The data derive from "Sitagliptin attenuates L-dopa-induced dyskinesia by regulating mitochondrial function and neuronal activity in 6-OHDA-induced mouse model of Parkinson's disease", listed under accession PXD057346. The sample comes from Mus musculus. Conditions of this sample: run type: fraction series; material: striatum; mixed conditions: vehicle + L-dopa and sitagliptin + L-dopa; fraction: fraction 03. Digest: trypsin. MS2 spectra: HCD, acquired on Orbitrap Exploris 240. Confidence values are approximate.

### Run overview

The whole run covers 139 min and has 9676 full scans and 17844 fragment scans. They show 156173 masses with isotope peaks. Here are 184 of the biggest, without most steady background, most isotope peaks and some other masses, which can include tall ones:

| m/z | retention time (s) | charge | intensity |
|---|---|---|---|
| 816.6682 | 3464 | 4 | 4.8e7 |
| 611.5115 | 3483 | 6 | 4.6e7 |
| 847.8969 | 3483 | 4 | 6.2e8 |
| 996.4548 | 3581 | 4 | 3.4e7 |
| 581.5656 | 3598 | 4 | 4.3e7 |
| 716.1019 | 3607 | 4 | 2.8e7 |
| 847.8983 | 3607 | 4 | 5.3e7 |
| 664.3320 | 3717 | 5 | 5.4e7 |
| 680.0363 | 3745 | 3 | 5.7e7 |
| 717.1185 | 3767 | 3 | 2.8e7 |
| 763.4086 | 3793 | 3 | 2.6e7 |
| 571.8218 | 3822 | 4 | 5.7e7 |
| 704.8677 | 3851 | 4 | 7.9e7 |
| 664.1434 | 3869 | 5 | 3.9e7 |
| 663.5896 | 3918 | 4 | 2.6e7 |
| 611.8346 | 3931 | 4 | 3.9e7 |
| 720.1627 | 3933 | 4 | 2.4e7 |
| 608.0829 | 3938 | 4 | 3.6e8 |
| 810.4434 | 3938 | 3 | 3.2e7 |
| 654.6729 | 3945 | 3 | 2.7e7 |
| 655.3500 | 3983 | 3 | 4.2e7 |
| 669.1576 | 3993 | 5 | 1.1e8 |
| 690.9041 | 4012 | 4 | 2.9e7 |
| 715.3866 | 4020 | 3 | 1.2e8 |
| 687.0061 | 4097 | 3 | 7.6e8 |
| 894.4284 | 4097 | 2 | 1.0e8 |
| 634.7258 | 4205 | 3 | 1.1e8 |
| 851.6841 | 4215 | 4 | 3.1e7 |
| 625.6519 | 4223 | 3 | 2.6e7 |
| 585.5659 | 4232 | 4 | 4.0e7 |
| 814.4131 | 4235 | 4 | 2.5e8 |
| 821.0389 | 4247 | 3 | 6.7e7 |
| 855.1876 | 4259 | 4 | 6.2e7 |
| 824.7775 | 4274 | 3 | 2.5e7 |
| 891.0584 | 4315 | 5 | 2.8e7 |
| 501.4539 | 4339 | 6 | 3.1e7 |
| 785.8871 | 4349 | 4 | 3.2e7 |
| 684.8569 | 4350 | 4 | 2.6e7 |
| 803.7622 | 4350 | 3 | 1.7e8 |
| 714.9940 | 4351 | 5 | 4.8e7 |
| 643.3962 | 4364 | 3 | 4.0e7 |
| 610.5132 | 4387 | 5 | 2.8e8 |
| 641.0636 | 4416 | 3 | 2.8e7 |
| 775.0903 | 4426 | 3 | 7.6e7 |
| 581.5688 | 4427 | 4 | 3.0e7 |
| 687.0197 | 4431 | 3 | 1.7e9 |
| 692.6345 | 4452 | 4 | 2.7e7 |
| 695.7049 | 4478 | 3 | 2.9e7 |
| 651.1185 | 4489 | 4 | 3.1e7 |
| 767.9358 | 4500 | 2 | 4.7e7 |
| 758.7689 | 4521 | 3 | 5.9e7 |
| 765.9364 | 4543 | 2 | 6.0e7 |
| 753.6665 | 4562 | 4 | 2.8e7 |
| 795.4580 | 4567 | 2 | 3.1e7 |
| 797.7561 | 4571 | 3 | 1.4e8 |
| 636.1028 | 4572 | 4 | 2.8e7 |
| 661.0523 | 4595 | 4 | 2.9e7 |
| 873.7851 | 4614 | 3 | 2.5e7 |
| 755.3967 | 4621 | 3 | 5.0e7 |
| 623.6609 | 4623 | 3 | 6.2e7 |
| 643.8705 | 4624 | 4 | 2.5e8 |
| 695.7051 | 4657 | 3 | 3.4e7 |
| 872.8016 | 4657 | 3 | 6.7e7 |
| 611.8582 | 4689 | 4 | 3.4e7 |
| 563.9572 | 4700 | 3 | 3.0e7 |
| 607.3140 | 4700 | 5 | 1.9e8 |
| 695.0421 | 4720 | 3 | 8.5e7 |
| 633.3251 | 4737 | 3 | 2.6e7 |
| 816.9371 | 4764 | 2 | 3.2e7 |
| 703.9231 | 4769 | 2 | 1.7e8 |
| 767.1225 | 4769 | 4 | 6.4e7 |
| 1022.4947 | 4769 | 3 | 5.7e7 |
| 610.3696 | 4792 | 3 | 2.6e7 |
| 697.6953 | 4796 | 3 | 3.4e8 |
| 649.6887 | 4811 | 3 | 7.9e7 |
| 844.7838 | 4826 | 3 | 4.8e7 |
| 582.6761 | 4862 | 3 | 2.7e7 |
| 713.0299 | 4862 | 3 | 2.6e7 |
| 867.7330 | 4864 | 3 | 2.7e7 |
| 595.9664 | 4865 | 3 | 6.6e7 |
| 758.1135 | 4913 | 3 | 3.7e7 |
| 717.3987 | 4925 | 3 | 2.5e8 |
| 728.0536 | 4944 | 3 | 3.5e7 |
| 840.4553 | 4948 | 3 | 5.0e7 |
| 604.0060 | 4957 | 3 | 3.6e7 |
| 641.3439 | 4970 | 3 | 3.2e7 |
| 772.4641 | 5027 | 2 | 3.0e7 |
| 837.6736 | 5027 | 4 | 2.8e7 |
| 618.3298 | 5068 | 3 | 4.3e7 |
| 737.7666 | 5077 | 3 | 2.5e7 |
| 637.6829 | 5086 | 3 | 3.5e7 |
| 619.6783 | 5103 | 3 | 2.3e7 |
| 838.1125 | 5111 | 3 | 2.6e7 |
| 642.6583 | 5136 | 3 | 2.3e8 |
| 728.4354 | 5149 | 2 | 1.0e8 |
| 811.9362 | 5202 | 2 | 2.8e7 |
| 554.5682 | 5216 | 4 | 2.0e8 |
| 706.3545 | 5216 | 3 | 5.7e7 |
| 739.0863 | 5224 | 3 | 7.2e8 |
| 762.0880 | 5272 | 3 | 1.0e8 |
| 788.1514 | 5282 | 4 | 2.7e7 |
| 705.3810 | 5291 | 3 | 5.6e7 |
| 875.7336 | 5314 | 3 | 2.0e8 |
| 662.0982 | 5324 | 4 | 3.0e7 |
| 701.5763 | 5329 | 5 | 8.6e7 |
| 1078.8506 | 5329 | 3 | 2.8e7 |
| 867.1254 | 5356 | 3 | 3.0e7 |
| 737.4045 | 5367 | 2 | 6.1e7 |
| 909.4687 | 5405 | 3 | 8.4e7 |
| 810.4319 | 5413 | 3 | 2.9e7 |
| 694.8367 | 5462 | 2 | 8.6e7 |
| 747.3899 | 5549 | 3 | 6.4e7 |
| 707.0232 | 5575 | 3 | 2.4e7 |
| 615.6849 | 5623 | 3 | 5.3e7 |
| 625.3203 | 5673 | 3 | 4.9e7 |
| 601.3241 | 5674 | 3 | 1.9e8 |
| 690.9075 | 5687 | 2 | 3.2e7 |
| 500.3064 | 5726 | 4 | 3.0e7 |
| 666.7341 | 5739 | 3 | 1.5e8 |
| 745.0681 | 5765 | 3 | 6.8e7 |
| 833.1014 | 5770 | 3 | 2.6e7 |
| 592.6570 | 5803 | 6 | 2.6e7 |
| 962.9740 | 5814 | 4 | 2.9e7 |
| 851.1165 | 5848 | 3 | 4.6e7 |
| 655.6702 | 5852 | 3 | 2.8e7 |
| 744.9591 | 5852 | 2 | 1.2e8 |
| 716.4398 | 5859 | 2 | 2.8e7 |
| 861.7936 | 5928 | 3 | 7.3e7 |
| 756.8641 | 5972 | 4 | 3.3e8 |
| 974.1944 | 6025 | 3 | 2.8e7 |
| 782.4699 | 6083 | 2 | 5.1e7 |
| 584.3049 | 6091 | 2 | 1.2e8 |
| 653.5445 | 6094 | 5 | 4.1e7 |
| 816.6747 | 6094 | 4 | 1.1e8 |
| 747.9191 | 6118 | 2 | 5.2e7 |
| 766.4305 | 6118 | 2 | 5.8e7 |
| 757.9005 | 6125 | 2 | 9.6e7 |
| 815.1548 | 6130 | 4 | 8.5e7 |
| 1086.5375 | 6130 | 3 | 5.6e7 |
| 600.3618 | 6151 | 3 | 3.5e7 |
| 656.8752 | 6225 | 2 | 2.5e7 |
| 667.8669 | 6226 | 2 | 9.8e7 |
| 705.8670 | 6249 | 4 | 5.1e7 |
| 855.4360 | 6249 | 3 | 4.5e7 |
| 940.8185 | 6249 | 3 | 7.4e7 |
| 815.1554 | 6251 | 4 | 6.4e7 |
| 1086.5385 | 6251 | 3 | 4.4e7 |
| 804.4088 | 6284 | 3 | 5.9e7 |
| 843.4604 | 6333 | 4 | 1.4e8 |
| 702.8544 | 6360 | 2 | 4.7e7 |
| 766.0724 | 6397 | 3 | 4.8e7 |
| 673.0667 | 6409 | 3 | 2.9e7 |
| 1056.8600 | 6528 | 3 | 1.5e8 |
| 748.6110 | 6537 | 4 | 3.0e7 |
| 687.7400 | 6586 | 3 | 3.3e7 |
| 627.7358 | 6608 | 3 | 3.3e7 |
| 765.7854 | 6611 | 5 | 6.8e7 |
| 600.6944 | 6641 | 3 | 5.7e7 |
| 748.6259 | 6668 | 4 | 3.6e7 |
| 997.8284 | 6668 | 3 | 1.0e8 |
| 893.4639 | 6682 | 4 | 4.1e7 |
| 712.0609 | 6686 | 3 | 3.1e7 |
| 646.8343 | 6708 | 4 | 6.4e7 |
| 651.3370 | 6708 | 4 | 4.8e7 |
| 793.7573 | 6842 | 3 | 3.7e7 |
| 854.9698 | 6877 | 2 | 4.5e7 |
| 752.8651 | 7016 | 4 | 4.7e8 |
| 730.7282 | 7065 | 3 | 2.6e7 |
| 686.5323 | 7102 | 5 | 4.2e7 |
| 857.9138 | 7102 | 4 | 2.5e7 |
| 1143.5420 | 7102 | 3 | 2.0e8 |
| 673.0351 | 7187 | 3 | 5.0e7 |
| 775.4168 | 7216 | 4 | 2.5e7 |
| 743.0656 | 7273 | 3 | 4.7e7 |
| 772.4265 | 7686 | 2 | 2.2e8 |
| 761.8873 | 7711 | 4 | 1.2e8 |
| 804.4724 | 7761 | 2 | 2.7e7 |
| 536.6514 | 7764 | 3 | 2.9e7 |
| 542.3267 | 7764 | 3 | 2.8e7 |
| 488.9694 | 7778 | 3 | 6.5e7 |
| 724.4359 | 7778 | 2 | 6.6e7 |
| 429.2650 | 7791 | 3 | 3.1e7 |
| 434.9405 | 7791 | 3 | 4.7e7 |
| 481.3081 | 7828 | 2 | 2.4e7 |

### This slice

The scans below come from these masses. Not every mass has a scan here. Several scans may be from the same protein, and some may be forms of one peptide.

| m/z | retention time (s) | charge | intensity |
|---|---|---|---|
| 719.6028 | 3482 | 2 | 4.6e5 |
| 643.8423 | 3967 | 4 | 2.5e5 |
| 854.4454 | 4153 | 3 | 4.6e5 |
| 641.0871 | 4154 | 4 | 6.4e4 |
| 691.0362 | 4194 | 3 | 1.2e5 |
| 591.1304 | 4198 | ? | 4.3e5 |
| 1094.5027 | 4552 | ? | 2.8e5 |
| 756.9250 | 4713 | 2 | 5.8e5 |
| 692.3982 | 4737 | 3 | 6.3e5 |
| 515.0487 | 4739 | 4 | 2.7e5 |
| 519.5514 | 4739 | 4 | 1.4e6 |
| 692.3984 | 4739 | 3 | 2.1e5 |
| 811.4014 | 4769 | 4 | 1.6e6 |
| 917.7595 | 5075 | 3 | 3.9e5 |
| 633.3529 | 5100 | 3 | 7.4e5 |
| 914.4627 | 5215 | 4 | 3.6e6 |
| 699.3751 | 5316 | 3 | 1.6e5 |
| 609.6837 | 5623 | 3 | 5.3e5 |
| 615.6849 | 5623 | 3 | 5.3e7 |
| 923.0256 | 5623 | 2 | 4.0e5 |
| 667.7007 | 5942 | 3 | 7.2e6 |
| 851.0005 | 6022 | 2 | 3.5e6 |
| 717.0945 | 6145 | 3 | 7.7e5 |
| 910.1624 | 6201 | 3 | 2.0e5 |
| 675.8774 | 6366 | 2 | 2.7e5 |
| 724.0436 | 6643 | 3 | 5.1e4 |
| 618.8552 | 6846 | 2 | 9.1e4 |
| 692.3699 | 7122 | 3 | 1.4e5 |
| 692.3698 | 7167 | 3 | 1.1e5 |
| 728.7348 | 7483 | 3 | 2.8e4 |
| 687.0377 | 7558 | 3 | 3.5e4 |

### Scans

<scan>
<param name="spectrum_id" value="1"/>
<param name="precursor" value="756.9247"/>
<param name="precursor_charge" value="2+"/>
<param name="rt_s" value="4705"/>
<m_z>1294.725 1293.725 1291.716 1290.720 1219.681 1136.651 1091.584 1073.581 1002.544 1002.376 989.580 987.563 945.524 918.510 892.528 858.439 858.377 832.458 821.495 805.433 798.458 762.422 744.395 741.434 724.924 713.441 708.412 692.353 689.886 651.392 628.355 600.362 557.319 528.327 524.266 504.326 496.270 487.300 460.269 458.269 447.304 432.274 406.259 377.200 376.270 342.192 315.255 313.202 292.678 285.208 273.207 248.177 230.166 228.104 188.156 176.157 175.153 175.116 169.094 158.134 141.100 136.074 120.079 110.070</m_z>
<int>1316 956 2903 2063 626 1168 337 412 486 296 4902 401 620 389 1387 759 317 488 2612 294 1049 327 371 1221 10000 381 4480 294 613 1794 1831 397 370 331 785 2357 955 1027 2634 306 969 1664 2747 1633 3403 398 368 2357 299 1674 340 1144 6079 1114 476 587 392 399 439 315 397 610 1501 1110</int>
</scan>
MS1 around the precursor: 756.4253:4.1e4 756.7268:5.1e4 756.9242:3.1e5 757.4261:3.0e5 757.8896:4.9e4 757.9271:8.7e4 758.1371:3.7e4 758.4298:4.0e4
Potential peptides: {"[+229.1629]-M[+15.9949]FPALGFGAK[+229.1629]": "near certain, 99%"}
Protein: Copine-5 (Cpne5, Q8JZW4) (or a close relative)
Marked peaks: imm(F) at 120.08; whole tag at 230.17; y1 at 376.27; b1 at 377.20; y2 at 447.30; b2-CH4SO at 460.27; y3-NH3 at 487.30; a2 at 496.27; y3 at 504.33; b2 at 524.27; b3-CH4SO at 557.32; b4-CH4SO at 628.36; y4 at 651.39; b4 at 692.35; y5 at 708.41; parent-CH4SO 2+ at 724.92; b5-CH4SO at 741.43; b6-CH4SO at 798.46; b5 at 805.43; y6 at 821.50; y7 at 892.53; b7-CH4SO at 945.52; y8 at 989.58; b8-CH4SO at 1002.54; b9-CH4SO at 1073.58; y9 at 1136.65

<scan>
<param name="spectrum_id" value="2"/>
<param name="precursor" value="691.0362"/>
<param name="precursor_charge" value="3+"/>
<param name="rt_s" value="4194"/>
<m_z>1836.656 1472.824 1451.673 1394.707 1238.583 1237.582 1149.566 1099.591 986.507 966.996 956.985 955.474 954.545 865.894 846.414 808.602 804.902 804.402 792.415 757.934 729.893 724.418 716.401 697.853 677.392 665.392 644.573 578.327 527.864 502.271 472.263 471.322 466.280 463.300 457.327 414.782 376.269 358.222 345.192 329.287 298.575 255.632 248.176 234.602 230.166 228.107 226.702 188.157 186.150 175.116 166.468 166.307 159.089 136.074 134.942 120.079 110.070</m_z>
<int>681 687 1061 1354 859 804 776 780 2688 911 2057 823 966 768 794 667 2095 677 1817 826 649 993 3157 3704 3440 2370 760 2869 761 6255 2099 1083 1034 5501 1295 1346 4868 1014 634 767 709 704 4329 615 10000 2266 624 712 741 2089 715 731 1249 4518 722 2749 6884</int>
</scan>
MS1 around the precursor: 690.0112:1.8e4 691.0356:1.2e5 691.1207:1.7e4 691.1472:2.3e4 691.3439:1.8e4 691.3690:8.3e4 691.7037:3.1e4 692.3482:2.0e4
Potential peptides: {"[+229.1629]-QNLRFDLYDVDSK[+229.1629]": "near certain, 99%"}
Protein: Copine-5 (Cpne5, Q8JZW4)
Marked peaks: imm(F) at 120.08; imm(Y) at 136.07; whole tag at 230.17; b1 at 358.22; y1 at 376.27; y2 at 463.30; b2 at 472.26; b6 2+ at 502.27; y3 at 578.33; y4 at 677.39; b9 2+ at 697.85; b4-NH3 at 724.42; y5 at 792.42; b11 2+ at 804.90; y6 at 955.47; b6-NH3 at 986.51; b7-NH3 at 1099.59; b9 at 1394.71

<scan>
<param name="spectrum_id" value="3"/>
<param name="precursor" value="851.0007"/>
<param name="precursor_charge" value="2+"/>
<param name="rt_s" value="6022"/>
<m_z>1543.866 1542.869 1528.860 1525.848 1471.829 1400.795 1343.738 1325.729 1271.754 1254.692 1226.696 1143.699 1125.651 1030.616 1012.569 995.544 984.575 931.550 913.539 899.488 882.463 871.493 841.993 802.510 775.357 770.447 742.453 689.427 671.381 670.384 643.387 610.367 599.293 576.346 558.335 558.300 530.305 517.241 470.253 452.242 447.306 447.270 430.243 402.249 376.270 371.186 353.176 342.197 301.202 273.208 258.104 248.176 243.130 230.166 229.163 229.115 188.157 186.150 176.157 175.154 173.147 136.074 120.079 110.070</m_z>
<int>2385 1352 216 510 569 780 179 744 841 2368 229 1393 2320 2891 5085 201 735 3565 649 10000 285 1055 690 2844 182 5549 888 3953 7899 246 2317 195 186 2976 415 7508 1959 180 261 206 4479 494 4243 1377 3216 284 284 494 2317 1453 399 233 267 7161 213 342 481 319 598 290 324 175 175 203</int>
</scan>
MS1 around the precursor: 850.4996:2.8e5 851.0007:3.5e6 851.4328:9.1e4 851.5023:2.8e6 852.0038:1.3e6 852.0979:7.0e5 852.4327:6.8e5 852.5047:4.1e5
Potential peptides: {"[+229.1629]-AEQLVEILEAK[+229.1629]": "near certain, 99%"}
Protein: Cholesterol 24-hydroxylase (Cyp46a1, Q9WVK8)
Marked peaks: int VE at 229.12; whole tag at 230.17; int EI at 243.13; int EQ at 258.10; a1 at 273.21; b1 at 301.20; int LVE at 342.20; int EQL-H2O at 353.18; int EQL at 371.19; y1 at 376.27; a2 at 402.25; b2 at 430.24; y2 at 447.31; int EQLV at 470.25; a3 at 530.31; b3 at 558.30; y3-H2O at 558.34; y3 at 576.35; a4 at 643.39; b4 at 671.38; y4 at 689.43; a5 at 742.45; b5 at 770.45; y5 at 802.51; parent-H2O 2+ at 841.99; a6 at 871.49; b6-NH3 at 882.46; b6 at 899.49; y6-H2O at 913.54; y6 at 931.55; a7 at 984.58; b7-NH3 at 995.54; b7 at 1012.57; y7 at 1030.62; b8 at 1125.65; y8 at 1143.70; a9 at 1226.70; b9 at 1254.69; y9 at 1271.75; b10 at 1325.73; y10 at 1400.80

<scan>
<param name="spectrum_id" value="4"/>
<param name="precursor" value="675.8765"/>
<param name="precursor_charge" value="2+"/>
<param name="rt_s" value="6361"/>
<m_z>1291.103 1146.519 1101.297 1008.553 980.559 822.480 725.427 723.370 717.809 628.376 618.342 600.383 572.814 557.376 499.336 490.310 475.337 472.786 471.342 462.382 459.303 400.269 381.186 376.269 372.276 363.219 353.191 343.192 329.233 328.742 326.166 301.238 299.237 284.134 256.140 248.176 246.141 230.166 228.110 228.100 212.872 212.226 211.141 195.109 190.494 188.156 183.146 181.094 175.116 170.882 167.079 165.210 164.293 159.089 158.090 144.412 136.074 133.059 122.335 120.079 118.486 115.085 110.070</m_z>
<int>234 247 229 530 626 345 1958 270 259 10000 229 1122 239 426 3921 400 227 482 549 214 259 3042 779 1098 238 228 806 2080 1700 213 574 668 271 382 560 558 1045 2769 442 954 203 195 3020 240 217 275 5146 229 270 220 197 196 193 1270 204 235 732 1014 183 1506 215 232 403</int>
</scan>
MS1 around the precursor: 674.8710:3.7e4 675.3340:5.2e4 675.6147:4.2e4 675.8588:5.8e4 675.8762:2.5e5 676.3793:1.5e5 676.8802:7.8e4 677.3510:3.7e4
Potential peptides: {"[+229.1629]-VAVEPPWPLN": "near certain, 99%"}
Protein: Alpha-tubulin N-acetyltransferase 1 (Atat1, Q8K341)
Marked peaks: y1 at 133.06; imm(W) at 159.09; int PL-CO at 183.15; int PP at 195.11; int PL at 211.14; whole tag at 230.17; y2 at 246.14; int PW-CO at 256.14; int PW at 284.13; a1 at 301.24; y3-NH3 at 326.17; b1 at 329.23; y3 at 343.19; a2 at 372.28; int PPW at 381.19; b2 at 400.27; a3 at 471.34; b3 at 499.34; a4 at 600.38; b4 at 628.38; y6 at 723.37; b5 at 725.43; b6 at 822.48; a7 at 980.56; b7 at 1008.55

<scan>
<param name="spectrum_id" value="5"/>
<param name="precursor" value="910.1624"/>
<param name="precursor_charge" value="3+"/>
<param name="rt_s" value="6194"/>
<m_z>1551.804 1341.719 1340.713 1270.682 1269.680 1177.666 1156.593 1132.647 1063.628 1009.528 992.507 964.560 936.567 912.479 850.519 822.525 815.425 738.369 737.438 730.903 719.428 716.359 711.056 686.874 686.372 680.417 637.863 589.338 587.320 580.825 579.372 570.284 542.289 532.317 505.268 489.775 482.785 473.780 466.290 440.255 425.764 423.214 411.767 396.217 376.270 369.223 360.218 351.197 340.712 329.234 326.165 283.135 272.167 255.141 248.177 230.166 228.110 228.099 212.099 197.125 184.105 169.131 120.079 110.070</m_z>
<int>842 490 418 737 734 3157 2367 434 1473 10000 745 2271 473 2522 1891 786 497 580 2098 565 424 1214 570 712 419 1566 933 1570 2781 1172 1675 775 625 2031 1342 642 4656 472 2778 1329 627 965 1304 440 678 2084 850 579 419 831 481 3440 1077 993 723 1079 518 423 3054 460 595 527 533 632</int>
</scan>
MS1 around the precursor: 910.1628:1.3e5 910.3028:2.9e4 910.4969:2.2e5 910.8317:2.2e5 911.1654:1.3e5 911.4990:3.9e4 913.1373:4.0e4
Potential peptides: {"[+229.1629]-VHLTGINVNPNALFPPVEFPAPR": "near certain, 99%"}
Protein: Fatty acid synthase (Fasn, P19096)
Marked peaks: imm(H) at 110.07; imm(F) at 120.08; int PV-CO at 169.13; int NP-CO at 184.11; int PV at 197.13; int NP at 212.10; whole tag at 230.17; y2-NH3 at 255.14; y2 at 272.17; int PNA at 283.14; int PVE at 326.17; b1 at 329.23; b4 2+ at 340.71; b5-H2O 2+ at 360.22; b5 2+ at 369.22; int PNAL at 396.22; int PPVE at 423.21; b6 2+ at 425.76; y4 at 440.26; b2 at 466.29; b7-H2O 2+ at 473.78; b7 2+ at 482.79; y9 2+ at 505.27; b8 2+ at 532.32; int PPVEF at 570.28; b3 at 579.37; b9-NH3 2+ at 580.83; y5 at 587.32; b9 2+ at 589.34; b10 2+ at 637.86; b4 at 680.42; b11-NH3 2+ at 686.37; y6 at 716.36; b5-H2O at 719.43; b5 at 737.44; y7 at 815.43; a6 at 822.53; b6 at 850.52; y8 at 912.48; a7 at 936.57; b7 at 964.56; y9-NH3 at 992.51; y9 at 1009.53; b8 at 1063.63; y10 at 1156.59; b9 at 1177.67; y11 at 1269.68; y11 iso1 at 1270.68; y12 at 1340.71; y12 iso1 at 1341.72; y14 at 1551.80

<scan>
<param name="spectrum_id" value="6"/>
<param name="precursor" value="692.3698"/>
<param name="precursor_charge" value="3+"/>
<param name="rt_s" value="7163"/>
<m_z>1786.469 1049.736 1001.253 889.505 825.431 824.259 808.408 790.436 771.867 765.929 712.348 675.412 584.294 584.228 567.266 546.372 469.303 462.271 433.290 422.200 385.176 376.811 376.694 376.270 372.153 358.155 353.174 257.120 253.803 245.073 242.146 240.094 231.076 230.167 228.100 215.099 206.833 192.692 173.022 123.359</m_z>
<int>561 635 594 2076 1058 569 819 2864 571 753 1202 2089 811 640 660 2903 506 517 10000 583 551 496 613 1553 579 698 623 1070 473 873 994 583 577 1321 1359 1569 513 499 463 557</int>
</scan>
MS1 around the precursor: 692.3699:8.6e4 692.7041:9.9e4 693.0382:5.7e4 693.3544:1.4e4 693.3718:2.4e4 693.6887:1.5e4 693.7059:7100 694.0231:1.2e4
Potential peptides: {"VDLQQQIM[+15.9949]TIVDELGK[+229.1629]": "near certain, 99%"}
Protein: Alpha-tubulin N-acetyltransferase 1 (Atat1, Q8K341)
Marked peaks: b2 at 215.10; whole tag at 230.17; int LQ at 242.15; int DE at 245.07; int QQ at 257.12; int DEL at 358.16; y1 at 376.27; int QQQ at 385.18; y2 at 433.29; y3 at 546.37; b5-NH3 at 567.27; b5 at 584.29; y4 at 675.41; b6 at 712.35; y5 at 790.44; b7-NH3 at 808.41; b7 at 825.43; y6 at 889.51

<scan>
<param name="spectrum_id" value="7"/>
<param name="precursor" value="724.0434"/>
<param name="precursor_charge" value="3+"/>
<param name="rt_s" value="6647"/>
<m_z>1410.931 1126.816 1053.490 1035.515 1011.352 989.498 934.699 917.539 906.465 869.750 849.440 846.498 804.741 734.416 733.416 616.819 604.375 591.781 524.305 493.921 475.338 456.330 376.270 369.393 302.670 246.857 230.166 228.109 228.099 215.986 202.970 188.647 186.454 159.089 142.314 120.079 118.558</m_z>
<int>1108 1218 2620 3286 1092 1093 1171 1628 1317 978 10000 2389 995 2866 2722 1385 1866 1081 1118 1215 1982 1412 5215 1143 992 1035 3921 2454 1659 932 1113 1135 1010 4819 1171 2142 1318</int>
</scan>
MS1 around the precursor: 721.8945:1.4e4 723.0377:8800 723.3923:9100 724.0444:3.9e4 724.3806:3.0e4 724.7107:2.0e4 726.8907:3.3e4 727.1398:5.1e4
Potential peptides: {"[+229.1629]-IIYDDWM[+15.9949]AAIEEVK[+229.1629]": "near certain, 99%"}
Protein: Nucleosome assembly protein 1-like 2 (Nap1l2, P51860)
Marked peaks: imm(W) at 159.09; whole tag at 230.17; y1 at 376.27; b2 at 456.33; y2 at 475.34; y3 at 604.38; y4 at 733.42; b4 at 734.42; y5 at 846.50; b5 at 849.44; y6 at 917.54; b6 at 1035.52

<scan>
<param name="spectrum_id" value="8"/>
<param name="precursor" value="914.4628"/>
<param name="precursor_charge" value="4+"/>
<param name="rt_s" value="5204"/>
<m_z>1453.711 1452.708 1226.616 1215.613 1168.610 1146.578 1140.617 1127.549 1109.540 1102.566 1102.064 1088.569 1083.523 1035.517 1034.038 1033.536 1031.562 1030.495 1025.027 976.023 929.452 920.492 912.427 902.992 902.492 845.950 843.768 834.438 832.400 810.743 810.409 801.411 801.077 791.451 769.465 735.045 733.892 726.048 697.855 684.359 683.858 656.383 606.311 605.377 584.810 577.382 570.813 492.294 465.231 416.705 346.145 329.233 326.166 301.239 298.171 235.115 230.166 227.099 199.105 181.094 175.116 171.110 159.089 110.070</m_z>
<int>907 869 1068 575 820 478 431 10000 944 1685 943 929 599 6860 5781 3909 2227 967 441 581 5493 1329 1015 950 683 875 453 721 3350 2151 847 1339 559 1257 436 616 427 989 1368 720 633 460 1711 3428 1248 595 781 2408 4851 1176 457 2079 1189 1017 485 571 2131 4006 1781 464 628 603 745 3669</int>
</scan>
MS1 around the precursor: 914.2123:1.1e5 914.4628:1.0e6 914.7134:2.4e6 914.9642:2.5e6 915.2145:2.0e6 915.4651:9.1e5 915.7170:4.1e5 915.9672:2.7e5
Potential peptides: {"[+229.1629]-VYLWEDPNSK[+229.1629]LFDHPEVPTPPESASVSR": "near certain, 99%"}
Protein: Fatty acid synthase (Fasn, P19096)
Marked peaks: imm(H) at 110.07; imm(W) at 159.09; int PT-CO at 171.11; y1 at 175.12; int PT-H2O at 181.09; int PT at 199.11; int PE at 227.10; whole tag at 230.17; int HP at 235.12; int VPT at 298.17; a1 at 301.24; int PEV at 326.17; b1 at 329.23; y8 2+ at 416.71; y9 2+ at 465.23; b2 at 492.29; a3 at 577.38; b3 at 605.38; y6 at 606.31; int PNSK[+229.1629] at 656.38; b14 3+ at 735.05; int PNSK[+229.1629]L at 769.47; b4 at 791.45; b16 3+ at 810.41; b16 3+ iso1 at 810.74; y8 at 832.40; b10 2+ at 845.95; b11 2+ at 902.49; b11 2+ iso1 at 902.99; y9-NH3 at 912.43; b5 at 920.49; y9 at 929.45; b12 2+ at 976.02; b13-NH3 2+ at 1025.03; y10 at 1030.50; b13 2+ at 1033.54; b13 2+ iso1 at 1034.04; b6 at 1035.52; b14 2+ at 1102.06; b14 2+ iso1 at 1102.57; y27 3+ at 1109.54; y11 at 1127.55; y12 at 1226.62; y14 at 1452.71; y14 iso1 at 1453.71

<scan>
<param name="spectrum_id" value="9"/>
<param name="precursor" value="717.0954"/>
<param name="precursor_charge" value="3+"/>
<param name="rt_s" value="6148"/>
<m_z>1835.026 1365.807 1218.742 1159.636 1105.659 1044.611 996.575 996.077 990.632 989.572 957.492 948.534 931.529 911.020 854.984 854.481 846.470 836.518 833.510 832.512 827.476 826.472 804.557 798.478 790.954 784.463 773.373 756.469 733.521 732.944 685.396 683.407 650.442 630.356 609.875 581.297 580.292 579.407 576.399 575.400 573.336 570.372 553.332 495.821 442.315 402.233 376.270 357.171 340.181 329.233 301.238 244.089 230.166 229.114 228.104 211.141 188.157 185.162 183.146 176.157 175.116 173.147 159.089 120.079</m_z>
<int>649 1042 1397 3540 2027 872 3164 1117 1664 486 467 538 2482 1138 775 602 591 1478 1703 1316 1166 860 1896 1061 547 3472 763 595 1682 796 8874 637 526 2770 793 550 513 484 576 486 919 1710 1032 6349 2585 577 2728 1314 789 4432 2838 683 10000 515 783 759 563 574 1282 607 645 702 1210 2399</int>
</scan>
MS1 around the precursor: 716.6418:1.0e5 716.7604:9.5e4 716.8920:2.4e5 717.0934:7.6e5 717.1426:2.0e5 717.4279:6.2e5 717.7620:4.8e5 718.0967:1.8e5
Potential peptides: {"[+229.1629]-VLQDVFLDWAK[+229.1629]K[+229.1629]": "near certain, 99%"}
Protein: Cholesterol 24-hydroxylase (Cyp46a1, Q9WVK8)
Marked peaks: imm(F) at 120.08; imm(W) at 159.09; int LD at 229.11; whole tag at 230.17; int QD at 244.09; a1 at 301.24; b1 at 329.23; int LQD at 357.17; y1 at 376.27; b2 at 442.32; y4 2+ at 495.82; y5 2+ at 553.33; b3 at 570.37; y6 2+ at 609.88; y7 2+ at 683.41; b4 at 685.40; y8 2+ at 732.94; y2 at 733.52; a5 at 756.47; b5 at 784.46; y3 at 804.56; y10 2+ at 854.48; y10 2+ iso1 at 854.98; y11 2+ at 911.02; b6 at 931.53; y4 at 990.63; b7 at 1044.61; y5 at 1105.66; b8 at 1159.64; y6 at 1218.74; y7 at 1365.81

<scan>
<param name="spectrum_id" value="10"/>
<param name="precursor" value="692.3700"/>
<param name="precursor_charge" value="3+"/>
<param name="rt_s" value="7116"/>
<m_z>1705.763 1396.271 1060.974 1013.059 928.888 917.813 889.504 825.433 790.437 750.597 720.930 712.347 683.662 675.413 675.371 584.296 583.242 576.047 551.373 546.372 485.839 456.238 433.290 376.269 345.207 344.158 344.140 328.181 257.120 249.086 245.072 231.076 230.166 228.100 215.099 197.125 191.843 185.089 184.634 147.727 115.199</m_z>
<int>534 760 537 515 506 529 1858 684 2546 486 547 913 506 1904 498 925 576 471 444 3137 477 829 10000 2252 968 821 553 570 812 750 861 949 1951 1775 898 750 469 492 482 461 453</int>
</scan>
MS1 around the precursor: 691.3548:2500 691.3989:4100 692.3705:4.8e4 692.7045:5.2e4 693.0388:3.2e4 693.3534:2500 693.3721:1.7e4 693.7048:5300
The same precursor as scan 6. The peaks in common include that scan's b6, b7, y1, y2, y3, y4, y5 and y6.
Potential peptides: {"VDLQQQIM[+15.9949]TIVDELGK[+229.1629]": "near certain, 99%"}
Protein: Alpha-tubulin N-acetyltransferase 1 (Atat1, Q8K341)
Marked peaks: b2 at 215.10; whole tag at 230.17; int M[+15.9949]T-H2O at 231.08; int DE at 245.07; int M[+15.9949]T at 249.09; int QQ at 257.12; b3 at 328.18; int VDE at 344.14; y1 at 376.27; y2 at 433.29; b4 at 456.24; y3 at 546.37; b5 at 584.30; y4 at 675.41; b6 at 712.35; y5 at 790.44; b7 at 825.43; y6 at 889.50

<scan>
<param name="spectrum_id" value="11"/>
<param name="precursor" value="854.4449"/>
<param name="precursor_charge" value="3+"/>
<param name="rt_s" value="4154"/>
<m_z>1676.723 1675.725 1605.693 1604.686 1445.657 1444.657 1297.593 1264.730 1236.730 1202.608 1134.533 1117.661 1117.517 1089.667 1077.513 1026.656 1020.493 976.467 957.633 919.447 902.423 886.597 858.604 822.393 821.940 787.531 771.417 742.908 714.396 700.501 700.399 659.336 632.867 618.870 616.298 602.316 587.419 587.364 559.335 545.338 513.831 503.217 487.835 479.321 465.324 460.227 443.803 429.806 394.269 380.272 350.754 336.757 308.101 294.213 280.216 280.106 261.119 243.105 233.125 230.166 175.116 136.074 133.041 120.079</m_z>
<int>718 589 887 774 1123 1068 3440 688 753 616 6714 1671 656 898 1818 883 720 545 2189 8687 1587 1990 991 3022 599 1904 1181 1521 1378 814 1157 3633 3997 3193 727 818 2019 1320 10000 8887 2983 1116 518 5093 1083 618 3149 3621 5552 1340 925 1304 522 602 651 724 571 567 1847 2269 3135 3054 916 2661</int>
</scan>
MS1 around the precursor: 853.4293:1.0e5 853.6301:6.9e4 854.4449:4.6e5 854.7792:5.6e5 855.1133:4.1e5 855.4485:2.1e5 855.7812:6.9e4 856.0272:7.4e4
Potential peptides: {"[+229.1629]-K[+229.1629]LSVAC[+57.0215]FYGGTPYGGQIER": "near certain, 99%"}
Protein: Nucleolar RNA helicase 2 (Ddx21, Q9JIK5)
Marked peaks: imm(F) at 120.08; imm(C(cam)) at 133.04; imm(Y) at 136.07; y1 at 175.12; whole tag at 230.17; int PY-CO at 233.13; int GGQ at 243.11; int PY at 261.12; int C[+57.0215]F-CO at 280.11; b1 2+ at 294.21; int C[+57.0215]F at 308.10; b2 2+ at 350.75; b3 2+ at 394.27; b4 2+ at 443.80; y8 2+ at 460.23; b5 2+ at 479.32; int PYGGQ at 503.22; b6 2+ at 559.34; b1 at 587.42; y5 at 602.32; int PYGGQI at 616.30; b7 2+ at 632.87; y6 at 659.34; b2 at 700.50; b8 2+ at 714.40; b9 2+ at 742.91; b10 2+ at 771.42; b3 at 787.53; b11 2+ at 821.94; y7 at 822.39; a4 at 858.60; b4 at 886.60; y8-NH3 at 902.42; y8 at 919.45; b5 at 957.63; y9 at 1020.49; y10 at 1077.51; a6 at 1089.67; y11-NH3 at 1117.52; b6 at 1117.66; y11 at 1134.53; a7 at 1236.73; b7 at 1264.73; y12 at 1297.59; y13 at 1444.66; y13 iso1 at 1445.66; y14 at 1604.69; y14 iso1 at 1605.69; y15 at 1675.73; y15 iso1 at 1676.72

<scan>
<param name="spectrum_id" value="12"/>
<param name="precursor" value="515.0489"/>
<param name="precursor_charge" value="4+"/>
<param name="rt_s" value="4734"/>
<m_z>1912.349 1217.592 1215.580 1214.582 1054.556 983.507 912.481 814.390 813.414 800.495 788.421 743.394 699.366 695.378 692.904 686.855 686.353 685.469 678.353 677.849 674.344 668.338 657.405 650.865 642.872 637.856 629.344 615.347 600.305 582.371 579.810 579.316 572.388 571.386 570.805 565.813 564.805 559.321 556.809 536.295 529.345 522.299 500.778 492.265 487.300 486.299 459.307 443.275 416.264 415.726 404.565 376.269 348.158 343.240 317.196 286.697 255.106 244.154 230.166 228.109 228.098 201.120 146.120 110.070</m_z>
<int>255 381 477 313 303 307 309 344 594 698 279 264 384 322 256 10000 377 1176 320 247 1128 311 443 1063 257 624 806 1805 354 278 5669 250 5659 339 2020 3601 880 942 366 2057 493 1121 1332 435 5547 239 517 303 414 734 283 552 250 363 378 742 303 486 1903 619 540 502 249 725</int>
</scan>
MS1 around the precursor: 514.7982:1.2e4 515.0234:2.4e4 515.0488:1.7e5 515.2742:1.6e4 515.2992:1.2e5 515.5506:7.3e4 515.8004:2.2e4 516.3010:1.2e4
Potential peptides: {"[+229.1629]-SLEDRVAASVDLIT[-18.0106]K[+229.1629]": "very likely, 90%"}
Protein: Fatty acid synthase (Fasn, P19096)
Marked peaks: whole tag at 230.17; y3 2+ at 286.70; b1 at 317.20; y4 2+ at 343.24; y1 at 376.27; b5 2+ at 415.73; y2 at 459.31; b7-NH3 2+ at 492.27; b7 2+ at 500.78; b8 2+ at 536.30; b3 at 559.32; b9-H2O 2+ at 570.81; y3 at 572.39; b9 2+ at 579.81; b10 2+ at 629.34; b4 at 674.34; b11-H2O 2+ at 677.85; b11-H2O 2+ iso1 at 678.35; y4 at 685.47; b11 2+ at 686.86; b12 2+ at 743.39; y5 at 800.50; b5-NH3 at 813.41; b6-NH3 at 912.48; b8-NH3 at 1054.56

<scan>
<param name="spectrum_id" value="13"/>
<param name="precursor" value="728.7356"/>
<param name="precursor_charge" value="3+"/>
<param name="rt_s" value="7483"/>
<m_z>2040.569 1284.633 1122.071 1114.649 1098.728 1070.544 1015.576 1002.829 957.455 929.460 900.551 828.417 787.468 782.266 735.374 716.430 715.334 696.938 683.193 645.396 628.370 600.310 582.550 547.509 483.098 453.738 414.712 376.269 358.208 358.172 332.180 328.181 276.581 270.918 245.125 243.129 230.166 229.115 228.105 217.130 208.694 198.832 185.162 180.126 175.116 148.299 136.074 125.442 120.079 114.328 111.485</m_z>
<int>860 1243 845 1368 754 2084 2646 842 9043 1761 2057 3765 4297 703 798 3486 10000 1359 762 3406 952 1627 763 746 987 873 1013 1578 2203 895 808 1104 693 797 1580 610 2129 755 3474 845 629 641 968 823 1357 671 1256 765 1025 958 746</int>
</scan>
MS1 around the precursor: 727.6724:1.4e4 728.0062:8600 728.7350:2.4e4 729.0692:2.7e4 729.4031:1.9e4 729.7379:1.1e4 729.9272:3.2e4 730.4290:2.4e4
Potential peptides: {"[+229.1629]-SGPEDLELVDLAAPFLIR": "very likely, 90%"}
Protein: Protection of telomeres protein 1 (Pot1b, H7BX60)
Marked peaks: imm(F) at 120.08; y1 at 175.12; int PF-CO at 217.13; int DL at 229.12; whole tag at 230.17; int LE at 243.13; int PF at 245.13; int LVD at 328.18; int PFL at 358.21; b4 at 600.31; y5-NH3 at 628.37; y5 at 645.40; b5 at 715.33; y6 at 716.43; y7 at 787.47; b6 at 828.42; y8 at 900.55; a7 at 929.46; b7 at 957.46; y9 at 1015.58; b8 at 1070.54; y10 at 1114.65; b10 at 1284.63

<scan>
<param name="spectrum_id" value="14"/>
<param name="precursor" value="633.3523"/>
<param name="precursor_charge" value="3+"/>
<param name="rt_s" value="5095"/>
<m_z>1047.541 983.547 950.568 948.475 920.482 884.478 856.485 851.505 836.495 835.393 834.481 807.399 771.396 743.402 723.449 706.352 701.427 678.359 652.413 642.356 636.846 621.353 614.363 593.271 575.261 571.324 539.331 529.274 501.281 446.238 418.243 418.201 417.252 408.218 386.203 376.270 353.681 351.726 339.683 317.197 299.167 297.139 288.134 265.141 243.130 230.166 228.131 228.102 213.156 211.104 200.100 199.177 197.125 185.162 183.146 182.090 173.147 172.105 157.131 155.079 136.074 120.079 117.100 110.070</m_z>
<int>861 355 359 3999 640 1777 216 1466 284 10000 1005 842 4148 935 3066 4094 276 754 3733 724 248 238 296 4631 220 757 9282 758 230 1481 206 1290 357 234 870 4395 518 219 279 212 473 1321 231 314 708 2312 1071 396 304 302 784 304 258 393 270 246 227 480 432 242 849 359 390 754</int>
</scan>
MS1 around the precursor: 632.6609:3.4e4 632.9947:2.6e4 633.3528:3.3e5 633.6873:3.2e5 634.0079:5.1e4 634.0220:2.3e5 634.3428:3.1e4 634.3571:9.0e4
Potential peptides: {"[+229.1629]-SEM[+15.9949]LEIVQAIYK[+229.1629]": "near certain, 99%"}
Protein: Hippocalcin-like protein 1 (Hpcal1, P62748)
Marked peaks: imm(Y) at 136.07; int QA-CO at 172.11; int IV-CO at 185.16; int QA at 200.10; int IV at 213.16; int VQ at 228.13; whole tag at 230.17; int LE at 243.13; int VQA at 299.17; b1 at 317.20; y1 at 376.27; a2 at 418.24; b2 at 446.24; b3-CH4SO at 529.27; y2 at 539.33; b3-H2O at 575.26; b3 at 593.27; b4-CH4SO at 642.36; y3 at 652.41; a4 at 678.36; b4 at 706.35; y4 at 723.45; b5-CH4SO at 771.40; a5 at 807.40; y5-NH3 at 834.48; b5 at 835.39; y5 at 851.51; b6-CH4SO at 884.48; a6 at 920.48; b6 at 948.48; y6 at 950.57; b7-CH4SO at 983.55; b7 at 1047.54

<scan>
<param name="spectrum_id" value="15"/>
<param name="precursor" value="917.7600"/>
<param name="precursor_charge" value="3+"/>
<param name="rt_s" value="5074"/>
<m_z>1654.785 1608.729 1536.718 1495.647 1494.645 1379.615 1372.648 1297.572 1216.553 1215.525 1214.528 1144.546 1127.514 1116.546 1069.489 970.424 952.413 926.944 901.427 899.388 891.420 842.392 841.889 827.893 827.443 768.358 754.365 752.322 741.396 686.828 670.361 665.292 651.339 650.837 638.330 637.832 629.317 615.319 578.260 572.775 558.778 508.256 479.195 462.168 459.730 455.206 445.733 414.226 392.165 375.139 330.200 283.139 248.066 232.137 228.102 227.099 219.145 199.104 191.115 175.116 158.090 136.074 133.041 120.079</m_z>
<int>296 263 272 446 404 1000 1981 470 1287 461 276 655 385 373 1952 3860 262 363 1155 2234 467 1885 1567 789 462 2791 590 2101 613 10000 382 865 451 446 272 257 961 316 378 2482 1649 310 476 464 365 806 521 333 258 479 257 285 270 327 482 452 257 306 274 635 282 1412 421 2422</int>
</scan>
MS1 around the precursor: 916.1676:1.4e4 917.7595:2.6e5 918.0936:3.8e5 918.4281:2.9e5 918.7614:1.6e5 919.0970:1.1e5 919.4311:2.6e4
Potential peptides: {"[+229.1629]-ATREAC[+57.0215]PELDYFVAFSSVSC[+57.0215]GR": "near certain, 99%"}
Protein: Fatty acid synthase (Fasn, P19096)
Marked peaks: imm(F) at 120.08; imm(C(cam)) at 133.04; imm(Y) at 136.07; y1-NH3 at 158.09; y1 at 175.12; int PE-CO at 199.10; int PE at 227.10; y2 at 232.14; int SC[+57.0215] at 248.07; y3-NH3 at 375.14; y3 at 392.17; int PELD at 455.21; b6 2+ at 459.73; y4-NH3 at 462.17; y4 at 479.20; b7 2+ at 508.26; b8 2+ at 572.78; y5 at 578.26; b9 2+ at 629.32; y6 at 665.29; b4-NH3 at 670.36; b10 2+ at 686.83; b5-NH3 at 741.40; y7 at 752.32; b11 2+ at 768.36; b12 2+ at 841.89; b12 2+ iso1 at 842.39; b13 2+ at 891.42; y8 at 899.39; b6-NH3 at 901.43; b14 2+ at 926.94; y9-H2O at 952.41; y9 at 970.42; y10 at 1069.49; a8 at 1116.55; b8-NH3 at 1127.51; b8 at 1144.55; y11 at 1216.55; b10 at 1372.65; y12 at 1379.62; y13 at 1494.65; y13 iso1 at 1495.65

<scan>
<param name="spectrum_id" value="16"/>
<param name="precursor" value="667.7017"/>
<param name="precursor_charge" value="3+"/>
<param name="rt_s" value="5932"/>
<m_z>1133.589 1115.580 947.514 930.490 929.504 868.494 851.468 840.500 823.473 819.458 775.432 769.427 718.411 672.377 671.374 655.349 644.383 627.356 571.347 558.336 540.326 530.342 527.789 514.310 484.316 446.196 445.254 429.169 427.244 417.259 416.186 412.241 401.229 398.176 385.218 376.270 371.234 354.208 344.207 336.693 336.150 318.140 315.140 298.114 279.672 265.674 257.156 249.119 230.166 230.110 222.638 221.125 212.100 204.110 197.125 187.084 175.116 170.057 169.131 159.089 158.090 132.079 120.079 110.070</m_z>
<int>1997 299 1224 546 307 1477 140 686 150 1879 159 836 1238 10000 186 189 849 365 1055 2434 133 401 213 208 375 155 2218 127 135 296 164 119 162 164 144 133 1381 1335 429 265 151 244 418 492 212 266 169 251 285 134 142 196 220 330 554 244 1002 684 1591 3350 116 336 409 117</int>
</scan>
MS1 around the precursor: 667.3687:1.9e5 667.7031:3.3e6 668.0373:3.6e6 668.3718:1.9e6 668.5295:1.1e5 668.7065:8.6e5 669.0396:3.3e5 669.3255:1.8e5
Potential peptides: {"[+229.1629]-NTLNPVWQTFSIPVR": "near certain, 99%"}
Protein: Copine-5 (Cpne5, Q8JZW4)
Marked peaks: imm(F) at 120.08; y1-NH3 at 158.09; imm(W) at 159.09; int PV-CO at 169.13; y1 at 175.12; int PV at 197.13; int NP at 212.10; int TF-CO at 221.13; int QT at 230.11; whole tag at 230.17; int TF at 249.12; y2-NH3 at 257.16; int WQ at 315.14; int TFS-H2O at 318.14; int TFS at 336.15; b1 at 344.21; y3-NH3 at 354.21; y3 at 371.23; int WQT-H2O at 398.18; y7-H2O 2+ at 401.23; int WQT at 416.19; a2 at 417.26; b2-H2O at 427.24; b2 at 445.25; y4 at 484.32; a3 at 530.34; b3-H2O at 540.33; b3 at 558.34; y5 at 571.35; a4 at 644.38; b4-NH3 at 655.35; b4 at 672.38; y6 at 718.41; b5 at 769.43; y7 at 819.46; a6 at 840.50; b6-NH3 at 851.47; b6 at 868.49; y8-H2O at 929.50; y8-NH3 at 930.49; y8 at 947.51; y9-H2O at 1115.58; y9 at 1133.59

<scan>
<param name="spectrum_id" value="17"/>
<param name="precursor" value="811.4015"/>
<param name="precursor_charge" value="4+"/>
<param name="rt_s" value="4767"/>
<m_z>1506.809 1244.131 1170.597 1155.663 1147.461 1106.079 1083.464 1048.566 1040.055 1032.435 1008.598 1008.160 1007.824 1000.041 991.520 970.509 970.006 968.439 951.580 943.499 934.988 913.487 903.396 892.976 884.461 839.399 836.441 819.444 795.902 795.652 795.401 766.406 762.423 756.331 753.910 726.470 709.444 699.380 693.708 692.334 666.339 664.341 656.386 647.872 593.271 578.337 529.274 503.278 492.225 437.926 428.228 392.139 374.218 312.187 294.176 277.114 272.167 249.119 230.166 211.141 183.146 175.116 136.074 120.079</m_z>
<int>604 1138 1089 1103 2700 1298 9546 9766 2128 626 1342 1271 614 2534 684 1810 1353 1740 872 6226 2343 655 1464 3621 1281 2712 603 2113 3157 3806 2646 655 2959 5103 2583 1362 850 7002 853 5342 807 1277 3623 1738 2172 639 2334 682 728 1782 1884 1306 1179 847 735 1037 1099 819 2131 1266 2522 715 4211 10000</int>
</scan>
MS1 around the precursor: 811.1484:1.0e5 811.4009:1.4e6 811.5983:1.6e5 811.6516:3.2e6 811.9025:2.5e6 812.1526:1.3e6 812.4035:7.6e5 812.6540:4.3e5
Potential peptides: {"[+229.1629]-M[+15.9949]DTYFEDPLTFNPDRFGPGAPK[+229.1629]PR": "near certain, 99%"}
Protein: Cholesterol 24-hydroxylase (Cyp46a1, Q9WVK8)
Marked peaks: imm(F) at 120.08; imm(Y) at 136.07; y1 at 175.12; int PL-CO at 183.15; int PL at 211.14; whole tag at 230.17; int TF at 249.12; y2 at 272.17; int FE at 277.11; int PLT-H2O at 294.18; int PLT at 312.19; int FED at 392.14; b2-CH4SO at 428.23; y10 3+ at 437.93; b2 at 492.23; b3-CH4SO at 529.27; y9 2+ at 578.34; b3 at 593.27; y10-NH3 2+ at 647.87; y10 2+ at 656.39; b4-CH4SO at 692.33; y17 3+ at 699.38; y4-NH3 at 709.44; y4 at 726.47; y12-NH3 2+ at 753.91; b4 at 756.33; y12 2+ at 762.42; parent-CH4SO 4+ at 795.40; parent-CH4SO 4+ iso1 at 795.65; parent-CH4SO 4+ iso2 at 795.90; y13 2+ at 819.44; b5-CH4SO at 839.40; y14-NH3 2+ at 884.46; y14 2+ at 892.98; b5 at 903.40; y15-NH3 2+ at 934.99; y15 2+ at 943.50; y7 at 951.58; b6-CH4SO at 968.44; y16-NH3 2+ at 991.52; y16 2+ at 1000.04; y8 at 1008.60; b6 at 1032.44; y17-NH3 2+ at 1040.06; y17 2+ at 1048.57; b7-CH4SO at 1083.46; y18 2+ at 1106.08; b7 at 1147.46; y9 at 1155.66; y19 2+ at 1170.60; y20 2+ at 1244.13; y12-NH3 at 1506.81

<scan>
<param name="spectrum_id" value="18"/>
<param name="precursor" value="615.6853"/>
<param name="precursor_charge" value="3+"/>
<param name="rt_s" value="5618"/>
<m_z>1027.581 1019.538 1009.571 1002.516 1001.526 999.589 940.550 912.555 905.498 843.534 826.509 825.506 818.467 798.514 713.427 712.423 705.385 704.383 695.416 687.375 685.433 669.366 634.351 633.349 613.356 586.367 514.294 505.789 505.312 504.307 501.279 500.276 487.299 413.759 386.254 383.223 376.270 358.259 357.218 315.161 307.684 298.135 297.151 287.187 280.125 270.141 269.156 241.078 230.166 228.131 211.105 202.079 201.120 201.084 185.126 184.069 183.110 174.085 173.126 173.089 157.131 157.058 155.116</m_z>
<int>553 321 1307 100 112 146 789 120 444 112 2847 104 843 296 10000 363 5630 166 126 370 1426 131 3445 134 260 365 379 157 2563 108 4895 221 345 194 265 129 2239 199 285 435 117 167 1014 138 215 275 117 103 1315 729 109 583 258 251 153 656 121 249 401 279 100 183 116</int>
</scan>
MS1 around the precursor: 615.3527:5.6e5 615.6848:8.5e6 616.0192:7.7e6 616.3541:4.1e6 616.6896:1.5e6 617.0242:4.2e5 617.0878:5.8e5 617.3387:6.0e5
Potential peptides: {"[+229.1629]-GVDLVLNSLAEEK[+229.1629]": "near certain, 99%"}
Protein: Fatty acid synthase (Fasn, P19096)
Marked peaks: int LA-CO at 157.13; int AE-CO at 173.09; int SL-CO at 173.13; int NS-CO at 174.09; int SL-H2O at 183.11; int NS-H2O at 184.07; int LA at 185.13; int AE at 201.08; int SL at 201.12; int NS at 202.08; int LN at 228.13; whole tag at 230.17; b1 at 287.19; int LNS-H2O at 297.15; int LNS at 315.16; a2 at 358.26; y1 at 376.27; b2 at 386.25; y2-H2O at 487.30; b3 at 501.28; y2 at 505.31; y3 at 634.35; a5 at 685.43; y4-H2O at 687.38; b5-H2O at 695.42; y4 at 705.39; b5 at 713.43; a6 at 798.51; y5 at 818.47; b6 at 826.51; y6 at 905.50; a7 at 912.56; b7 at 940.55; a8 at 999.59; y7-H2O at 1001.53; y7-NH3 at 1002.52; b8-H2O at 1009.57; y7 at 1019.54; b8 at 1027.58

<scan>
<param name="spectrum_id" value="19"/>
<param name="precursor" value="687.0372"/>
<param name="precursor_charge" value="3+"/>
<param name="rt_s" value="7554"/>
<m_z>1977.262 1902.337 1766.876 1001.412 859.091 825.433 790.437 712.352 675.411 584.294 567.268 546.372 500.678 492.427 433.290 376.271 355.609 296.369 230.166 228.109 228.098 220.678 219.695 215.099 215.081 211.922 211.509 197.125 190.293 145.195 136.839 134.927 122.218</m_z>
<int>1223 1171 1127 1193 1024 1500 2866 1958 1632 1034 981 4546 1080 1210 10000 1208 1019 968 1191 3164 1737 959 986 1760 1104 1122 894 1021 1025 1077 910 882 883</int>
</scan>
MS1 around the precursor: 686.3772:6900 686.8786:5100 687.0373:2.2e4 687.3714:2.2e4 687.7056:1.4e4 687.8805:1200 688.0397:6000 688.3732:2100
Against scan 6, this peptide measures about 16.00 Da lighter. Shared peaks include that scan's b5, b6, b7, y1, y2, y3, y4 and y5.
Potential peptides: {"VDLQQQIMTIVDELGK[+229.1629]": "near certain, 99%"}
Protein: Alpha-tubulin N-acetyltransferase 1 (Atat1, Q8K341)
Marked peaks: b2 at 215.10; whole tag at 230.17; y1 at 376.27; y2 at 433.29; y3 at 546.37; b5-NH3 at 567.27; b5 at 584.29; y4 at 675.41; b6 at 712.35; y5 at 790.44; b7 at 825.43

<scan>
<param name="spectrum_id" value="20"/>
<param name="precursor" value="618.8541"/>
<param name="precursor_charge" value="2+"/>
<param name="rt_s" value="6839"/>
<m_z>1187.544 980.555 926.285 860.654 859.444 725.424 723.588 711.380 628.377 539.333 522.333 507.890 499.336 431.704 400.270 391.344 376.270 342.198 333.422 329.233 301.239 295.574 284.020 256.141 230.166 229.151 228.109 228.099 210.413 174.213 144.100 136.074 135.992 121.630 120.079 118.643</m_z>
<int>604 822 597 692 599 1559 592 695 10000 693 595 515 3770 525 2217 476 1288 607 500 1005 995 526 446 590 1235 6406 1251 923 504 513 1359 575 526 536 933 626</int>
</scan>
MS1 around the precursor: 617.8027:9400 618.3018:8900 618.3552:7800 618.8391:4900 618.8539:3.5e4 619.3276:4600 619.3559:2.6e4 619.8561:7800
Against scan 4, this peptide measures about 114.04 Da lighter. Shared peaks include that scan's b1, b2, b3, b4 and b5. Shifted by that mass: scan 4's y3 to 229.15 (y2 here).
Potential peptides: {"[+229.1629]-VAVEPPWPL": "near certain, 98%"}
Protein: Alpha-tubulin N-acetyltransferase 1 (Atat1, Q8K341)
Marked peaks: y2 at 229.15; whole tag at 230.17; a1 at 301.24; b1 at 329.23; b2 at 400.27; b3 at 499.34; b4 at 628.38; b5 at 725.42

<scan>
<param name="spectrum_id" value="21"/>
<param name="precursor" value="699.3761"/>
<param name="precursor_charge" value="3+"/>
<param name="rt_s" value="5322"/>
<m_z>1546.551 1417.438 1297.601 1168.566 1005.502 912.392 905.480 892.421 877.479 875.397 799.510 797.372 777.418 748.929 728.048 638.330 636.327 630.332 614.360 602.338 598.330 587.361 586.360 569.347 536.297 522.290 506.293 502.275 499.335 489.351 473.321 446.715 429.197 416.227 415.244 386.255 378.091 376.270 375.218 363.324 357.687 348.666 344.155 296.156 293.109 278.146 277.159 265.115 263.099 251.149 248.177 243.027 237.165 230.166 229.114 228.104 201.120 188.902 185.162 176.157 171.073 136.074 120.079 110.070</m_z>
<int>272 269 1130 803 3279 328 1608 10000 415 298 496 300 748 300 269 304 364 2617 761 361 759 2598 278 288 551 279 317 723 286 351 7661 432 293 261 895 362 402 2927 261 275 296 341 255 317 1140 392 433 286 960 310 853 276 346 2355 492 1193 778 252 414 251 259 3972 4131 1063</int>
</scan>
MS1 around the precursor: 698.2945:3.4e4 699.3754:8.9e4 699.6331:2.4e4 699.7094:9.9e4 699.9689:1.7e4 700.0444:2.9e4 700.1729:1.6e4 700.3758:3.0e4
Potential peptides: {"[+229.1629]-GQSQFN[+0.9840]IYEVINPK[+229.1629]": "near certain, 98%"}
Protein: Copine-5 (Cpne5, Q8JZW4)
Marked peaks: imm(F) at 120.08; imm(Y) at 136.07; int N[+0.9840]I-CO at 201.12; int N[+0.9840]I at 229.11; whole tag at 230.17; y2 2+ at 237.17; int FN[+0.9840] at 263.10; int YE-CO at 265.12; int YE at 293.11; y1 at 376.27; b2 at 415.24; y2 at 473.32; b3 at 502.28; y3 at 587.36; a4 at 602.34; b4 at 630.33; y5 at 799.51; b6-NH3 at 875.40; b6 at 892.42; y13 2+ at 905.48; b7 at 1005.50; b8 at 1168.57; b9 at 1297.60

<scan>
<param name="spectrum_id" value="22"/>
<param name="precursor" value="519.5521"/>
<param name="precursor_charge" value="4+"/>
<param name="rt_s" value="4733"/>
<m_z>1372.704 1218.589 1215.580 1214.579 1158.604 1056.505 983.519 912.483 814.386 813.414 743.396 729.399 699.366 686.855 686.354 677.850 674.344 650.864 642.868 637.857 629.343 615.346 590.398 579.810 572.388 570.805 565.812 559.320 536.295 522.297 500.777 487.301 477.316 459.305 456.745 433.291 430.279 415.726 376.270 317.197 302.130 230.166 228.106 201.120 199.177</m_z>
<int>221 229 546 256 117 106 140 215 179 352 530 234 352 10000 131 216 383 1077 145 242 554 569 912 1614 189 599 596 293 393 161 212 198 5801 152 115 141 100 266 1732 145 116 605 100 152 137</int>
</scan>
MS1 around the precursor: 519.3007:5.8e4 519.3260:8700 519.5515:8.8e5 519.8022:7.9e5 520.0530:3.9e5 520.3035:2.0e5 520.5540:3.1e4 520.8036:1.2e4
Compared with scan 12, this peptide measures about 18.01 Da heavier. Recurring here: that scan's b5 2+, b7 2+, b8 2+, b9 2+, b10 2+, b11 2+, b12 2+ and y1. Moved by the same mass: that scan's y2 to 477.32, y3 to 590.40.
Potential peptides: {"[+229.1629]-SLEDRVAASVDLITK[+229.1629]": "near certain, 99%"}
Protein: Fatty acid synthase (Fasn, P19096)
Marked peaks: whole tag at 230.17; int SVD at 302.13; b1 at 317.20; y1 at 376.27; b5 2+ at 415.73; b2 at 430.28; b6-NH3 2+ at 456.75; y2-H2O at 459.31; y2 at 477.32; b7 2+ at 500.78; b8 2+ at 536.30; b3 at 559.32; b9-H2O 2+ at 570.81; y3-H2O at 572.39; b9 2+ at 579.81; y3 at 590.40; b10 2+ at 629.34; b4 at 674.34; b11-H2O 2+ at 677.85; b11 2+ at 686.86; b12 2+ at 743.40; b5-NH3 at 813.41; b6-NH3 at 912.48; b7-NH3 at 983.52; b9 at 1158.60; b11 at 1372.70

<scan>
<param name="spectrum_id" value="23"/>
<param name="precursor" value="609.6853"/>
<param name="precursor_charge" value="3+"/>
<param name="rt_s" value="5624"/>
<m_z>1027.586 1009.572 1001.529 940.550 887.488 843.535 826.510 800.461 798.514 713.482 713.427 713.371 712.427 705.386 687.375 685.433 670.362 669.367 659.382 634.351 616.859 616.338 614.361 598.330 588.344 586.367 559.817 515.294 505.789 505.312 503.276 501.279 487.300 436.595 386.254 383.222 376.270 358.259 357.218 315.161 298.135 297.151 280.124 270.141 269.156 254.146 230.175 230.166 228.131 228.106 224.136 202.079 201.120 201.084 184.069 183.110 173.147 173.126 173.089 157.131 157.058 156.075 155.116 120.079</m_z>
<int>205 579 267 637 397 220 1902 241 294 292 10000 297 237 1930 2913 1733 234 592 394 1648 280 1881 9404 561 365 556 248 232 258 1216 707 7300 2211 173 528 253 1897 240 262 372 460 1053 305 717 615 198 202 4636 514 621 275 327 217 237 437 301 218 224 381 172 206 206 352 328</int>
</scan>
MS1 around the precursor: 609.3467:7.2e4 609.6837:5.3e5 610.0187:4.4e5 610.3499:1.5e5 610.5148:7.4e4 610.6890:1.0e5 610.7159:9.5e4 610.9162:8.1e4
Potential peptides: not identified

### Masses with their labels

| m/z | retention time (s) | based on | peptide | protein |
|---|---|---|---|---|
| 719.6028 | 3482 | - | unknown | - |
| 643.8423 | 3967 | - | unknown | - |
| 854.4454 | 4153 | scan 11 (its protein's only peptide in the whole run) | [+229.1629]-K[+229.1629]LSVAC[+57.0215]FYGGTPYGGQIER | Ddx21 (rests on one peptide) |
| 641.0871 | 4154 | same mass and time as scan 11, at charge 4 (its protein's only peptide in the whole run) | [+229.1629]-K[+229.1629]LSVAC[+57.0215]FYGGTPYGGQIER | Ddx21 (rests on one peptide) |
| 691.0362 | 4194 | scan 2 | [+229.1629]-QNLRFDLYDVDSK[+229.1629] | Cpne5 |
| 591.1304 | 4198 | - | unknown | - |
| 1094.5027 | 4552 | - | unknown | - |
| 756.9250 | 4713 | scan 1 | [+229.1629]-M[+15.9949]FPALGFGAK[+229.1629] | Cpne5 (or a close relative) |
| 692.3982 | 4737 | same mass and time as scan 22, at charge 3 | [+229.1629]-SLEDRVAASVDLITK[+229.1629] | Fasn |
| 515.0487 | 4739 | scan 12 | [+229.1629]-SLEDRVAASVDLIT[-18.0106]K[+229.1629] | Fasn |
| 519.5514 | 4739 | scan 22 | [+229.1629]-SLEDRVAASVDLITK[+229.1629] | Fasn |
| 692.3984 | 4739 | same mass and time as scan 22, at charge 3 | [+229.1629]-SLEDRVAASVDLITK[+229.1629] | Fasn |
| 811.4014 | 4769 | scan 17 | [+229.1629]-M[+15.9949]DTYFEDPLTFNPDRFGPGAPK[+229.1629]PR | Cyp46a1 |
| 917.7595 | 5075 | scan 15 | [+229.1629]-ATREAC[+57.0215]PELDYFVAFSSVSC[+57.0215]GR | Fasn |
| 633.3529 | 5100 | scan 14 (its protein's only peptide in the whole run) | [+229.1629]-SEM[+15.9949]LEIVQAIYK[+229.1629] | Hpcal1 (rests on one peptide) |
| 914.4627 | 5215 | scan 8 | [+229.1629]-VYLWEDPNSK[+229.1629]LFDHPEVPTPPESASVSR | Fasn |
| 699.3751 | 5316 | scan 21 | [+229.1629]-GQSQFN[+0.9840]IYEVINPK[+229.1629] | Cpne5 |
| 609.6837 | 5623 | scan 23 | unknown | - |
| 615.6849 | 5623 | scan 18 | [+229.1629]-GVDLVLNSLAEEK[+229.1629] | Fasn |
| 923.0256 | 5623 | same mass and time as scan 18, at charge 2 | [+229.1629]-GVDLVLNSLAEEK[+229.1629] | Fasn |
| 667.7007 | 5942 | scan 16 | [+229.1629]-NTLNPVWQTFSIPVR | Cpne5 |
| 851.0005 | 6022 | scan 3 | [+229.1629]-AEQLVEILEAK[+229.1629] | Cyp46a1 |
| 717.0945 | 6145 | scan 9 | [+229.1629]-VLQDVFLDWAK[+229.1629]K[+229.1629] | Cyp46a1 |
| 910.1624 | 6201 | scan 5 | [+229.1629]-VHLTGINVNPNALFPPVEFPAPR | Fasn |
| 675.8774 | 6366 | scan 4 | [+229.1629]-VAVEPPWPLN | Atat1 |
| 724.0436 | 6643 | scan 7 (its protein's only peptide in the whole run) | [+229.1629]-IIYDDWM[+15.9949]AAIEEVK[+229.1629] | Nap1l2 (rests on one peptide) |
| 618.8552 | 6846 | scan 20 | [+229.1629]-VAVEPPWPL | Atat1 |
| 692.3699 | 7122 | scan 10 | VDLQQQIM[+15.9949]TIVDELGK[+229.1629] | Atat1 |
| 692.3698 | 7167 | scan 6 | VDLQQQIM[+15.9949]TIVDELGK[+229.1629] | Atat1 |
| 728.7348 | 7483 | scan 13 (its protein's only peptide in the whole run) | [+229.1629]-SGPEDLELVDLAAPFLIR | Pot1b (rests on one peptide) |
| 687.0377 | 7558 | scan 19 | VDLQQQIMTIVDELGK[+229.1629] | Atat1 |

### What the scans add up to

- Scans 1, 2, 16 and 21: 4 peptides of Copine-5 (Cpne5, Q8JZW4). These scans cover residues 90-102, 223-237, 277-290 and 378-387 of its 593 residues. 1 of the peptides could also come from a close relative.
- Scans 3, 9 and 17: 3 peptides of Cholesterol 24-hydroxylase (Cyp46a1, Q9WVK8). These scans cover residues 59-70, 161-171 and 401-424 of its 500 residues.
- Scans 4, 6, 10, 19 and 20: 3 peptides of Alpha-tubulin N-acetyltransferase 1 (Atat1, Q8K341). These scans cover residues 37-52 and 245-254 of its 421 residues.
- Scans 5, 8, 12, 15, 18 and 22: 5 peptides of Fatty acid synthase (Fasn, P19096). These scans cover residues 803-825, 958-985, 1733-1745, 1998-2019 and 2385-2399 of its 2504 residues.